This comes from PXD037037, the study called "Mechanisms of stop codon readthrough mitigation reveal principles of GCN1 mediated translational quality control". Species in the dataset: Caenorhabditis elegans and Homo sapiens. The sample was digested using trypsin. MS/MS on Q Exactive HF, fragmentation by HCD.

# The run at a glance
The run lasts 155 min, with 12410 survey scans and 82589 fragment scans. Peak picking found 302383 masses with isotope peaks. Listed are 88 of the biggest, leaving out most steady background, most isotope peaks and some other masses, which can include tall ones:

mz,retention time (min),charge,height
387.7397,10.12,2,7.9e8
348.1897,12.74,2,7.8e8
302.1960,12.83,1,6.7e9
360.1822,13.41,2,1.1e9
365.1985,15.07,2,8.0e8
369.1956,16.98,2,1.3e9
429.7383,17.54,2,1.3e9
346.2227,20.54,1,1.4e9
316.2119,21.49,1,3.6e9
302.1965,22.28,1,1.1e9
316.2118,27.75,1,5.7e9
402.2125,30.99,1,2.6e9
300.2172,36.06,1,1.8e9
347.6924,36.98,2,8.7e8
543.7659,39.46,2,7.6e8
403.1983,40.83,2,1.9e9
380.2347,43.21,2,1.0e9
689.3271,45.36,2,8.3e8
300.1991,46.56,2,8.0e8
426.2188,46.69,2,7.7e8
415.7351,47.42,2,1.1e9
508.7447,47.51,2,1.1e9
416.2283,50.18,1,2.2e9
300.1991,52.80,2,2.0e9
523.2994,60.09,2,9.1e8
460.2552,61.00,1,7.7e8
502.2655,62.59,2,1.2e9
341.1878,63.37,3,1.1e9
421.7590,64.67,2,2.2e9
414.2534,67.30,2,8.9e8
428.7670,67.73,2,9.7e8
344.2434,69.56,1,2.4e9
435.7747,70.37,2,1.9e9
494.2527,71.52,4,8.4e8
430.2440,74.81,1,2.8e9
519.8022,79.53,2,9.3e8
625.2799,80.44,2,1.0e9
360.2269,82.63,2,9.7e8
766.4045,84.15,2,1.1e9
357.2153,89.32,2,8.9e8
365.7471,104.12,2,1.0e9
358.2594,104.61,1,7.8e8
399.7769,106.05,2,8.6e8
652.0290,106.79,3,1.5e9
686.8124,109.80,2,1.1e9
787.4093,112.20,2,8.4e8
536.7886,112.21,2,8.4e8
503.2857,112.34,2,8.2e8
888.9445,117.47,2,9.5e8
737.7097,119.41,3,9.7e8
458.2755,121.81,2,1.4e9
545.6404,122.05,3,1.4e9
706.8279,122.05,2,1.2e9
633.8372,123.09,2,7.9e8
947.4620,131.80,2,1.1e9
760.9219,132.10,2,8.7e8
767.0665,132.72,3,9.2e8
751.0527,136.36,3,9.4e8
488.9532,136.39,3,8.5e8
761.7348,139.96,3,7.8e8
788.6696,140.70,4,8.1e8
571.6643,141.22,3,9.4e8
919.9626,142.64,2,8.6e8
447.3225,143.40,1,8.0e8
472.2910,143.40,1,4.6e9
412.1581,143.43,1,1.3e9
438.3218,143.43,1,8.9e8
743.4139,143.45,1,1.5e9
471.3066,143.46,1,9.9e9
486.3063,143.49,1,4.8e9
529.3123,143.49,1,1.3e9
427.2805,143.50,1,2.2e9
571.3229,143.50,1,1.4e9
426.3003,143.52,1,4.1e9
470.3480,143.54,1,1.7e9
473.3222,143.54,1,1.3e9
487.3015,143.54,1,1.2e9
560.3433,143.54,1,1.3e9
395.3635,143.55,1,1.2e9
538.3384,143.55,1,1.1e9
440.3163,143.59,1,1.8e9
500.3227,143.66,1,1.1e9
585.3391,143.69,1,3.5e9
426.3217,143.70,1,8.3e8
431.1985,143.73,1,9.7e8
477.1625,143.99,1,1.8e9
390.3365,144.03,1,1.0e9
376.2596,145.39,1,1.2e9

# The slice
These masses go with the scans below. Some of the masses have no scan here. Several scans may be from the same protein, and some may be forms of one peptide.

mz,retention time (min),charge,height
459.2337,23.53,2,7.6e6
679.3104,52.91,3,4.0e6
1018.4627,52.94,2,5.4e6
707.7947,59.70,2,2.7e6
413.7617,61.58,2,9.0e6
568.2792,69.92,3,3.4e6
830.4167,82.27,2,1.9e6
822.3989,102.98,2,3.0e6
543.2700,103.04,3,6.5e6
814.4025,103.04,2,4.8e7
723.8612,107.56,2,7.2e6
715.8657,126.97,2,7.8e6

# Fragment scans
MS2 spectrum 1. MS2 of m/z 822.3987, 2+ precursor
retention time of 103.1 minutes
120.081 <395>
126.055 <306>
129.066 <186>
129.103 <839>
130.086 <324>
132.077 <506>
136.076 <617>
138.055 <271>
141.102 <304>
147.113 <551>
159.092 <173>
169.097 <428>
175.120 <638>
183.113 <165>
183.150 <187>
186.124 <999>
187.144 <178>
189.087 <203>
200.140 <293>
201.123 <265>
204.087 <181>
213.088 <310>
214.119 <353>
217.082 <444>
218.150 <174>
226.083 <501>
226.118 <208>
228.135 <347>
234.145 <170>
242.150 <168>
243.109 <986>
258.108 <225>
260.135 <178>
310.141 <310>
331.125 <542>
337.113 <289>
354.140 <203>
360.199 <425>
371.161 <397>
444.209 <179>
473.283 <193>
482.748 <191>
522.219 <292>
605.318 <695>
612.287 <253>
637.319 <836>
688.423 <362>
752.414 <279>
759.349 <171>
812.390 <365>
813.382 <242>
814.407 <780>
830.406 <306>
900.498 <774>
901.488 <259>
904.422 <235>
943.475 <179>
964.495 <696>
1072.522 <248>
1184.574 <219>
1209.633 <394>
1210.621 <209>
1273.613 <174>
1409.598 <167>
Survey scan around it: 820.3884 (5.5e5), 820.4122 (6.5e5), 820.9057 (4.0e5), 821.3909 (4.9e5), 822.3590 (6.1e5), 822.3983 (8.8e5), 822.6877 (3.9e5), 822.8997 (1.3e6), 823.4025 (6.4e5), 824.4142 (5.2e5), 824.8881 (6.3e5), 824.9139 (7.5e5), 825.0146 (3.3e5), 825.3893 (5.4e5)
Interpreted peaks: 175.120: y1; 189.087: a2; 217.082: b2; 331.125: b3; 360.199: y3; 444.209: b4; 473.283: y4; 812.390: y7-H2O; 813.382: precursor-H2O++; 814.407: b7; 830.406: y7; 943.475: y8; 1072.522: y9
First choice: SENLQEIP[Oxidation]EDIANR
How sure: leaning, 65%
Next best: n/a
Protein: Protein unc-87 (unc-87, P37806), if the peptide is right

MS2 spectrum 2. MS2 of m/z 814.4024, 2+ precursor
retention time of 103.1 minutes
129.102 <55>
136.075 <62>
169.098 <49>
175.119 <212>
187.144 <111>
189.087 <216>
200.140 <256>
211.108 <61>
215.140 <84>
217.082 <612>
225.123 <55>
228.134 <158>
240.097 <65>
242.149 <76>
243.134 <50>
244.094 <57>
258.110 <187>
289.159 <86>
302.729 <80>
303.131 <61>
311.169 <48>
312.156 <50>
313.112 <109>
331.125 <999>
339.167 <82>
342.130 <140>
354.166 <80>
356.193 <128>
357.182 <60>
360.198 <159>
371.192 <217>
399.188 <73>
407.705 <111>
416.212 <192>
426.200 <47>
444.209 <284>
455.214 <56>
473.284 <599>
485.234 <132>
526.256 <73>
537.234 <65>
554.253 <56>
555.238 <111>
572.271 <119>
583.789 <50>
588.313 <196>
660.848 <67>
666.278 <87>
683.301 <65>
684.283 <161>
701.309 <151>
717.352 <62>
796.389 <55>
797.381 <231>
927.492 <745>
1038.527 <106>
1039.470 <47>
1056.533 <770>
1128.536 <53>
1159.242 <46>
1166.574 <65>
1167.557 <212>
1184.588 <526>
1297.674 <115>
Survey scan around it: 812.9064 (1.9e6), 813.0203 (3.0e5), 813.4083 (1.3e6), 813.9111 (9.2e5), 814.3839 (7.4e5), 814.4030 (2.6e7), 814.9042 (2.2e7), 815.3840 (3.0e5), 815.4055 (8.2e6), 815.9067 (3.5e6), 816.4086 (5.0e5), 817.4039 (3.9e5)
Interpreted peaks: 175.119: y1; 189.087: a2; 200.140: int(NL-CO); 215.140: int(EI-CO); 217.082: b2; 225.123: int(EI-H2O); 228.134: int(NL); 240.097: int(QE-H2O); 242.149: int(LQ); 243.134: int(EI); 244.094: int(EN); 258.110: int(QE); 289.159: y2; 303.131: a3; 313.112: b3-H2O; 331.125: b3; 342.130: int(PED); 356.193: int(NLQ); 360.198: y3; 371.192: int(LQE); 399.188: y7-NH3++; 407.705: y7++; 416.212: a4; 426.200: b4-H2O; 444.209: b4; 455.214: int(IPED); 473.284: y4; 485.234: int(ENLQ); 554.253: b5-H2O; 555.238: b5-NH3; 572.271: b5; 583.789: y10-H2O++; 588.313: y5; 683.301: b6-H2O; 684.283: b6-NH3; 701.309: b6; 717.352: y6; 796.389: b7-H2O; 927.492: y8; 1038.527: y9-H2O; 1056.533: y9; 1166.574: y10-H2O; 1167.557: y10-NH3; 1184.588: y10; 1297.674: y11
First choice: SENLQEIPEDIANR
How sure: confident, 99%
Next best: n/a
Protein: Protein unc-87 (unc-87, P37806)

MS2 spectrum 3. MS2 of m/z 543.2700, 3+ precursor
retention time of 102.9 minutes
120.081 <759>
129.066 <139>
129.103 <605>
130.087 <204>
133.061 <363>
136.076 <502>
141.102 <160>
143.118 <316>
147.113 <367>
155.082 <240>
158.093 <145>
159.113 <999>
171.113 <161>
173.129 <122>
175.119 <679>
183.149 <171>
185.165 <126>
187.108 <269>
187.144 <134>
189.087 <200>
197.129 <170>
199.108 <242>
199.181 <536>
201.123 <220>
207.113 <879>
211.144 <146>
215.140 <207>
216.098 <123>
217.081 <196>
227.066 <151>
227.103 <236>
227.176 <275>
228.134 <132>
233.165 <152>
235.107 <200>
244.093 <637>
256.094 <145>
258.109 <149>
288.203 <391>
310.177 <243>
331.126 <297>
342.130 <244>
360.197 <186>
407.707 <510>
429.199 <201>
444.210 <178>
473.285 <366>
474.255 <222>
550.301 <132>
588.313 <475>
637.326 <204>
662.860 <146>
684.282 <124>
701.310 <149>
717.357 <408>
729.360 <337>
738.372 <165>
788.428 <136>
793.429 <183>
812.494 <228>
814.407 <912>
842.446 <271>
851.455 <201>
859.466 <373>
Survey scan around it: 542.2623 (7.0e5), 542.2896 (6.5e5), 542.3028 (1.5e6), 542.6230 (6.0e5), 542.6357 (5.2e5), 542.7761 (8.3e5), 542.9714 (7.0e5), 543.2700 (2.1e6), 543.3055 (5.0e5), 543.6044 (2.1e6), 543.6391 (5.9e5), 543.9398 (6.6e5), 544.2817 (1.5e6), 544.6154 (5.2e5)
The same neutral mass as scan 2, in a different charge state and at about the same time. The peaks in common include scan 2's b4, b6, y1, y3, y4, y5, y6 and y7++.
Interpreted peaks: 158.093: y1-NH3; 175.119: y1; 189.087: a2; 217.081: b2; 331.126: b3; 342.130: int(PED); 360.197: y3; 407.707: y7++; 429.199: int(EDIA); 444.210: b4; 473.285: y4; 588.313: y5; 684.282: b6-NH3; 701.310: b6; 717.357: y6; 814.407: b7
First choice: SENLQEIPEDIANR
How sure: confident, 99%
Next best: n/a
Protein: Protein unc-87 (unc-87, P37806)

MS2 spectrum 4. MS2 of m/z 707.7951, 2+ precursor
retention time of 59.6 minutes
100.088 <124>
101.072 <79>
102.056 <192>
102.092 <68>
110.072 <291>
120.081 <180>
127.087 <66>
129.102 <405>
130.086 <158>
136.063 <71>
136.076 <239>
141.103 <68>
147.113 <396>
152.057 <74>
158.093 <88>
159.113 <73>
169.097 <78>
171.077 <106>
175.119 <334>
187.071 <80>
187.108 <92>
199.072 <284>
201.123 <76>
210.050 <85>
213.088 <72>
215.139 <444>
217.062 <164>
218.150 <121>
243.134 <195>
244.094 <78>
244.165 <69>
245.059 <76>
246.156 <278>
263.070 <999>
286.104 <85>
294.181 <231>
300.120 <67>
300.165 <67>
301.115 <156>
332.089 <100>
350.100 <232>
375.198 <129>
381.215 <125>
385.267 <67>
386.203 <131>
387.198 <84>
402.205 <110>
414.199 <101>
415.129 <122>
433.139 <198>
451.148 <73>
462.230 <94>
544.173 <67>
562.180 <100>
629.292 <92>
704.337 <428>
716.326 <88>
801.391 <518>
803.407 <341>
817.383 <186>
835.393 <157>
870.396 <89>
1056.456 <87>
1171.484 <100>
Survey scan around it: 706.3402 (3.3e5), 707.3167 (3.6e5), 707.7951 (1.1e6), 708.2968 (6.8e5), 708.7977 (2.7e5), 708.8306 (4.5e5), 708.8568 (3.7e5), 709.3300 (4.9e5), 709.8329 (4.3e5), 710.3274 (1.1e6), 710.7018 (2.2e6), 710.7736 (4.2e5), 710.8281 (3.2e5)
Interpreted peaks: none
First choice: no reliable match

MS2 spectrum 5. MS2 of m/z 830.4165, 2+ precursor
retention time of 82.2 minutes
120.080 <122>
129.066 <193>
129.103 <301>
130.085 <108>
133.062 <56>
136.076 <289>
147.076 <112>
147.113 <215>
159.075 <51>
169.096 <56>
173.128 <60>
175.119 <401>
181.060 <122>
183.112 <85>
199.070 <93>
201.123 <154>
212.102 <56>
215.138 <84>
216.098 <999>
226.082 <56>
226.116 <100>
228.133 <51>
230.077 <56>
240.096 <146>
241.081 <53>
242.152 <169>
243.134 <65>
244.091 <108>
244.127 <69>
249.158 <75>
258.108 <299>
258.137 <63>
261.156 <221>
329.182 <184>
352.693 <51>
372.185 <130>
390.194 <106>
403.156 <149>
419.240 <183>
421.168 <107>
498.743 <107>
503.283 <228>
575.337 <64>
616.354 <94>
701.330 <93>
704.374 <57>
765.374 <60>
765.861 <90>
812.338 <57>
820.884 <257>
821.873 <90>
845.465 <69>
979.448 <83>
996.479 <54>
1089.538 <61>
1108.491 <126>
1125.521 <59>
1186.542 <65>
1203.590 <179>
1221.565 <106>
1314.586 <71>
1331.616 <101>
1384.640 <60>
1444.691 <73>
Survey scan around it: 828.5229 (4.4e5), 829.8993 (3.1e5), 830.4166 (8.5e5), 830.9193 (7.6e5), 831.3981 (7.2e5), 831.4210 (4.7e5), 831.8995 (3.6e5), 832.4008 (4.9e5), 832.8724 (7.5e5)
Interpreted peaks: 129.103: y1-H2O; 130.085: y1-NH3; 147.113: y1; 199.070: b2-NH3; 216.098: b2; 244.127: y2-NH3; 261.156: y2; 329.182: b3; 372.185: y3-H2O; 390.194: y3; 503.283: y4; 845.465: y7; 1089.538: y9; 1186.542: y10-NH3; 1203.590: y10
First choice: SQLQNDETQILENK
How sure: confident, 99%
Next best: n/a
Protein: Calponin-homology (CH) domain-containing protein (aspm-1, O17666)

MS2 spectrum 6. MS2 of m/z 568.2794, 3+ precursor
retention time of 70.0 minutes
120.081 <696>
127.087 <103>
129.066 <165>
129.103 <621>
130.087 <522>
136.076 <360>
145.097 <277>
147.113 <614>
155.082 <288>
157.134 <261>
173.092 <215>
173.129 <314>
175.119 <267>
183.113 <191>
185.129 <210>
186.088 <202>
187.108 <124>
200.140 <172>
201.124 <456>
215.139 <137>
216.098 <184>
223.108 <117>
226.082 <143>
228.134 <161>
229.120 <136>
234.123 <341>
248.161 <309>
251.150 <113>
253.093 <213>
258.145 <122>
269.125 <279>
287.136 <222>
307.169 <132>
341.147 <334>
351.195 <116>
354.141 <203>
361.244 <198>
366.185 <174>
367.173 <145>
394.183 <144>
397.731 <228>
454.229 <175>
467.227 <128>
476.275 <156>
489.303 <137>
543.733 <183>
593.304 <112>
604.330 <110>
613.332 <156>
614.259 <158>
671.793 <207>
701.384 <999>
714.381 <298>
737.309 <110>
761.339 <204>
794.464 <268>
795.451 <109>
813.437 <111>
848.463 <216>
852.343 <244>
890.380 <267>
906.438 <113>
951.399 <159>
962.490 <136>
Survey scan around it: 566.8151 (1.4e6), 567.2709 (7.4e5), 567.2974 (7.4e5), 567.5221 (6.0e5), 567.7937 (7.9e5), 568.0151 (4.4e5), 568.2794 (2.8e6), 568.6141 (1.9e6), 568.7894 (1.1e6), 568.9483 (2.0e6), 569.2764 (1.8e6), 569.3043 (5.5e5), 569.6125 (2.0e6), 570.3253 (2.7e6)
Interpreted peaks: 120.081: imm F; 129.066: b2; 129.103: y1-H2O; 130.087: y1-NH3; 136.076: imm Y; 147.113: y1; 186.088: b3; 248.161: y2; 307.169: y5++; 354.141: int(THD); 361.244: y3; 394.183: b5; 467.227: int(EVTH); 476.275: y4; 613.332: y5; 671.793: b13++; 714.381: y6; 761.339: b8; 813.437: y7; 890.380: b9
First choice: GAGAHGYFEVTHDITK
How sure: confident, 99%
Next best: n/a
Protein: Catalase-2 (ctl-1, O61235)

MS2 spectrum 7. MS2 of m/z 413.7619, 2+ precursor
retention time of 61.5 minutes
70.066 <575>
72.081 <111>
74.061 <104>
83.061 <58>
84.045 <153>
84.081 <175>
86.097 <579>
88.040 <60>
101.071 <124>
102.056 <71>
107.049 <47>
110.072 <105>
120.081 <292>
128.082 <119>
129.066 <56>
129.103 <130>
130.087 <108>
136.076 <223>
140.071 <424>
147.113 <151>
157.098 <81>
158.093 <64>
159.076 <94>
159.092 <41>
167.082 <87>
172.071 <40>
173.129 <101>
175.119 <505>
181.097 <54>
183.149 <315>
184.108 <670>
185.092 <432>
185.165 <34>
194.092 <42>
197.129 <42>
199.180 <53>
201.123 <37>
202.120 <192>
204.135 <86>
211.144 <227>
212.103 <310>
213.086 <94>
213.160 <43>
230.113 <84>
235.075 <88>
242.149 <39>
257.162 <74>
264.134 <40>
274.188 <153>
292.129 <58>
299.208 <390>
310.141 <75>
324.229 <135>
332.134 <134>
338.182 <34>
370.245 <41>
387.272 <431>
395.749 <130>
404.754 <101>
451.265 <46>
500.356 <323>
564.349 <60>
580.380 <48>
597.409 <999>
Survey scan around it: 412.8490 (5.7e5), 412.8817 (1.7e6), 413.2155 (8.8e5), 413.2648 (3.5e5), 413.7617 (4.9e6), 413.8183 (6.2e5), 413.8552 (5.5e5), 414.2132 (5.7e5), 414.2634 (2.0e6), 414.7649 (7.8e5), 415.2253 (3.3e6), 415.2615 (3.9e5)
Interpreted peaks: 70.066: imm P; 72.081: imm V; 74.061: imm T; 84.045: imm Q-NH3; 86.097: imm L/I; 101.071: a1; 158.093: y1-NH3; 175.119: y1; 183.149: int(PL-CO); 185.165: int(LV-CO); 202.120: a2; 211.144: int(PL); 212.103: b2-H2O; 213.086: b2-NH3; 213.160: int(LV); 230.113: b2; 257.162: y2-NH3; 274.188: y2; 299.208: y5++; 310.141: b3-NH3; 324.229: int(PLL); 370.245: y3-NH3; 387.272: y3; 404.754: precursor-H2O++; 500.356: y4; 580.380: y5-NH3; 597.409: y5
First choice: QTPLLVR
How sure: confident, 98%
Next best: n/a
Protein: Catalase-2 (ctl-1, O61235)

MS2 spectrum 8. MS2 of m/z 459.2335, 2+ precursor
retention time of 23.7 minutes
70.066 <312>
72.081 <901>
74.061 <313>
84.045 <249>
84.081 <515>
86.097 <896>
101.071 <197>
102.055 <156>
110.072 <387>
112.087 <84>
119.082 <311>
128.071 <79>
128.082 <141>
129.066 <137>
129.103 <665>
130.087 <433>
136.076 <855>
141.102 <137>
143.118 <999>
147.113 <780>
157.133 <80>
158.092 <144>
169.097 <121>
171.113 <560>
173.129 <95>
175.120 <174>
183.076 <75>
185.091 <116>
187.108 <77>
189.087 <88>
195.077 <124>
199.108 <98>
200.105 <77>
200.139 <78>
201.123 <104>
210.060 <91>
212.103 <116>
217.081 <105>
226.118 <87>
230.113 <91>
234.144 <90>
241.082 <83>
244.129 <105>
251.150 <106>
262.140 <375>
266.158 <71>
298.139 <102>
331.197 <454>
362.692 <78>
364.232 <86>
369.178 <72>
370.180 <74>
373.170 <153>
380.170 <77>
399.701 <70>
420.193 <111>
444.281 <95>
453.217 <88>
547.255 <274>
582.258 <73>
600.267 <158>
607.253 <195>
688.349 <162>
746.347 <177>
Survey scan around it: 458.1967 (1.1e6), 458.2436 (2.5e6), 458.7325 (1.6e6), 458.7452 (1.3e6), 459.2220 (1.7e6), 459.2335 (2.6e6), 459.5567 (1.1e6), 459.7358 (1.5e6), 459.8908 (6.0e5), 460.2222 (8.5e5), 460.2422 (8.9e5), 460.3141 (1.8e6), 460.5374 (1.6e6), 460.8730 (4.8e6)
Interpreted peaks: 70.066: imm P; 74.061: a1; 84.045: imm E-H2O; 84.081: imm K-NH3; 86.097: imm L/I; 101.071: imm Q; 102.055: imm E; 129.103: y1-H2O; 130.087: y1-NH3; 147.113: y1; 212.103: b2-H2O; 230.113: b2; 234.144: y2; 331.197: y3; 399.701: y7-H2O++; 444.281: y4; 688.349: y6
First choice: TQEDLPSK
How sure: confident, 98%
Next best: n/a
Protein: Calponin-homology (CH) domain-containing protein (aspm-1, O17666)

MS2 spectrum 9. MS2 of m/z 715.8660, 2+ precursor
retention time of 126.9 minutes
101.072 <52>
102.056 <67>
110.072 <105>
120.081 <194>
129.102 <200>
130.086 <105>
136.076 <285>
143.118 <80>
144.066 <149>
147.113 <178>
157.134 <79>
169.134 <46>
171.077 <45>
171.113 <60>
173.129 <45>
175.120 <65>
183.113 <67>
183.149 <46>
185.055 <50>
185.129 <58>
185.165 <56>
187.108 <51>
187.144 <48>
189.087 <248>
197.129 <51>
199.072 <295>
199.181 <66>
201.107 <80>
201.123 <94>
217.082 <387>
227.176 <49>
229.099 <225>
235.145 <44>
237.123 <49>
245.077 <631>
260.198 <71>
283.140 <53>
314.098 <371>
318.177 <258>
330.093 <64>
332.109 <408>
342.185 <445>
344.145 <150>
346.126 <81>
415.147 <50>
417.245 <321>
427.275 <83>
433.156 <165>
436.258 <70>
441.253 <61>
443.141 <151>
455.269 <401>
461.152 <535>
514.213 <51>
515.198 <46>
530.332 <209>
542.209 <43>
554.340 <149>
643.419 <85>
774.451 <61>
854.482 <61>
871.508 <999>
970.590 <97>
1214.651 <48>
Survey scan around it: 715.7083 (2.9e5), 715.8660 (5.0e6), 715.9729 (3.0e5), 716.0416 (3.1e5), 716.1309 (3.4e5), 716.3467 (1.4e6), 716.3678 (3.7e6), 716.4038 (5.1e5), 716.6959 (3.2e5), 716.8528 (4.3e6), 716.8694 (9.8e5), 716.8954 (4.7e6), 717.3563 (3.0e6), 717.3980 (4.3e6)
Interpreted peaks: 102.056: imm E; 129.102: y1-H2O; 130.086: y1-NH3; 147.113: y1; 169.134: int(VP-CO); 189.087: a2; 197.129: int(VP); 199.072: b2-H2O; 199.181: int(IL-CO); 201.107: int(PM-CO); 217.082: b2; 227.176: int(IL); 229.099: int(PM); 245.077: int(DE); 314.098: b3-H2O; 318.177: y3; 332.109: b3; 342.185: int(PMI); 344.145: int(DEV); 346.126: int(TDE); 417.245: y4; 433.156: a4; 436.258: y8++; 441.253: int(VPMI); 443.141: b4-H2O; 455.269: int(PMIL); 461.152: b4; 530.332: y5; 542.209: b5-H2O; 554.340: int(PMILV); 643.419: y6; 774.451: y7; 854.482: y8-NH3; 871.508: y8; 1214.651: y11
First choice: DTDEVPMILVGNK
How sure: leaning, 80%
Next best: DTEDVPMILVGNK (doubtful, 20%)
Different peptides fit this precursor.
Protein: Ras-related protein Rap-1 (rap-1, Q18246), if the peptide is right

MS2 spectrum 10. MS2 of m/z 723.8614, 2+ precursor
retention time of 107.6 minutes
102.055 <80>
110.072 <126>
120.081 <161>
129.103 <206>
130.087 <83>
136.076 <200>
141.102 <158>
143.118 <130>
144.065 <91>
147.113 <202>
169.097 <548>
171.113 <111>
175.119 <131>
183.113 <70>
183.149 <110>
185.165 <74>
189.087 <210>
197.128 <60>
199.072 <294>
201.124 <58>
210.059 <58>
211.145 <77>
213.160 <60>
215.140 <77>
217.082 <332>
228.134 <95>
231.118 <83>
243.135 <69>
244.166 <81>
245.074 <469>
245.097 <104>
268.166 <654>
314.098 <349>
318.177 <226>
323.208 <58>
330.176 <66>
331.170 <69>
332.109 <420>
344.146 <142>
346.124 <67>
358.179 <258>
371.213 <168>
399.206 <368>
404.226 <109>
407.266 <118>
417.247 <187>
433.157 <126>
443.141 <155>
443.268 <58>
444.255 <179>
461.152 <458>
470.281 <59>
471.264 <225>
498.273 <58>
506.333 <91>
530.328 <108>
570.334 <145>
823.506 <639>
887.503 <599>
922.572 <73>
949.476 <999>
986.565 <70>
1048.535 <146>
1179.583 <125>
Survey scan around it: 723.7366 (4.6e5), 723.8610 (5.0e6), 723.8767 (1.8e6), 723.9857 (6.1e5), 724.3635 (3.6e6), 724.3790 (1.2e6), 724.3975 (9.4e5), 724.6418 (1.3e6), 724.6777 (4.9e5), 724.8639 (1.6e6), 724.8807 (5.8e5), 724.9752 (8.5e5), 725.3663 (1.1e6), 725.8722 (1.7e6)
Interpreted peaks: 102.055: imm E; 129.103: y1-H2O; 130.087: y1-NH3; 147.113: y1; 189.087: a2; 199.072: b2-H2O; 217.082: b2; 314.098: b3-H2O; 318.177: y3; 332.109: b3; 344.146: int(DEV); 346.124: int(TDE); 358.179: int(PM[Oxidation]I); 417.247: y4; 433.157: a4; 443.141: b4-H2O; 444.255: y8++; 461.152: b4; 471.264: int(PM[Oxidation]IL); 530.328: y5; 570.334: int(PM[Oxidation]ILV); 823.506: y8-CH4SO; 887.503: y8; 922.572: y9-CH4SO; 986.565: y9
First choice: DTDEVPM[Oxidation]ILVGNK
How sure: fairly confident, 85%
Next best: DTEDVPM[Oxidation]ILVGNK (doubtful, 5%); DTDEVP[Oxidation]MILVGNK (doubtful, 5%)
Protein: Ras-related protein Rap-1 (rap-1, Q18246)

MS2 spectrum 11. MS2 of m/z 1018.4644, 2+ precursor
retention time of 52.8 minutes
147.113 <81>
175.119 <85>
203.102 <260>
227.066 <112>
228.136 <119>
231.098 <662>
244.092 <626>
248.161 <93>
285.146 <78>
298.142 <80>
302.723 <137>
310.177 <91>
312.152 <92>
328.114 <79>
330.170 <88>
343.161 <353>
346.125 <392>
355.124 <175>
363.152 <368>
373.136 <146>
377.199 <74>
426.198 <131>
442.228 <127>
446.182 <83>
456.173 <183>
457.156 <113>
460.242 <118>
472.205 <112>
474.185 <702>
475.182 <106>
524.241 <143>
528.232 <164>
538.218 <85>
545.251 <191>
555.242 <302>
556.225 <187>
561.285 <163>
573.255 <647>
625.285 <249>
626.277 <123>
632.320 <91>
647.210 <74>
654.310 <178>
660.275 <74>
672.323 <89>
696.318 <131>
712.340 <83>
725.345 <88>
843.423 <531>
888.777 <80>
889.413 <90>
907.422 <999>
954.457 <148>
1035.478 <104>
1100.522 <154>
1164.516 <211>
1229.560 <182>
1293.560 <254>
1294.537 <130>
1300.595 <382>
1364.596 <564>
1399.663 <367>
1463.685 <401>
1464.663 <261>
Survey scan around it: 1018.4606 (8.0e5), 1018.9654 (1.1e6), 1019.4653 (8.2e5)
Interpreted peaks: 147.113: y1; 203.102: a2; 228.136: int(QV); 231.098: b2; 244.092: int(DQ); 248.161: y2; 328.114: b3-H2O; 343.161: int(DQV); 346.125: b3; 355.124: int(EDQ-H2O); 373.136: int(EDQ); 377.199: y3; 442.228: int(DQVV); 456.173: b4-H2O; 457.156: b4-NH3; 460.242: y4-CH4SO; 472.205: int(EDQV); 474.185: b4; 524.241: y4; 555.242: b5-H2O; 556.225: b5-NH3; 561.285: y5-CH4SO; 573.255: b5; 625.285: y5; 654.310: b6-H2O; 672.323: b6; 696.318: y6; 725.345: b7-H2O; 843.423: y8-CH4SO; 889.413: y8-H2O; 907.422: y8; 1035.478: y9; 1100.522: y10-CH4SO; 1164.516: y10; 1229.560: y11-CH4SO; 1293.560: y11; 1300.595: y12-CH4SO; 1364.596: y12; 1399.663: y13-CH4SO; 1463.685: y13
First choice: TEDQVVAEEQPNATM[Oxidation]ETK
How sure: confident, 99%
Next best: n/a
Protein: a variant or close relative of Protein unc-87 (unc-87, P37806)

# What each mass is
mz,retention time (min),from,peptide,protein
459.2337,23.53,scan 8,TQEDLPSK,aspm-1
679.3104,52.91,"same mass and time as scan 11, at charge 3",TEDQVVAEEQPNATM[Oxidation]ETK,a variant or close relative of unc-87
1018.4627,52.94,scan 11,TEDQVVAEEQPNATM[Oxidation]ETK,a variant or close relative of unc-87
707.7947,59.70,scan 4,unassigned,-
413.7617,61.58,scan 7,QTPLLVR,ctl-1
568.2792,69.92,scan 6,GAGAHGYFEVTHDITK,ctl-1
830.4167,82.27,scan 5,SQLQNDETQILENK,aspm-1
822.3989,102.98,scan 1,SENLQEIP[Oxidation]EDIANR (uncertain),"unc-87, if the peptide is right"
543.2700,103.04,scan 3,SENLQEIPEDIANR,unc-87
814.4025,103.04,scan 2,SENLQEIPEDIANR,unc-87
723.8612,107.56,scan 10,DTDEVPM[Oxidation]ILVGNK (site uncertain),rap-1
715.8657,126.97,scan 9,DTDEVPMILVGNK (uncertain),"rap-1, if the peptide is right"

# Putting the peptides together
- Scans 2, 3 and 11: 2 peptides of Protein unc-87 (unc-87, P37806) or of its close relatives. Scan 1 may belong here too.
- Scans 5 and 8: 2 peptides of Calponin-homology (CH) domain-containing protein (aspm-1, O17666). These scans cover residues 811-818 and 946-959 of its 1186 residues.
- Scans 6 and 7: 2 peptides of Catalase-2 (ctl-1, O61235). These scans cover residues 74-89 and 102-108 of its 497 residues.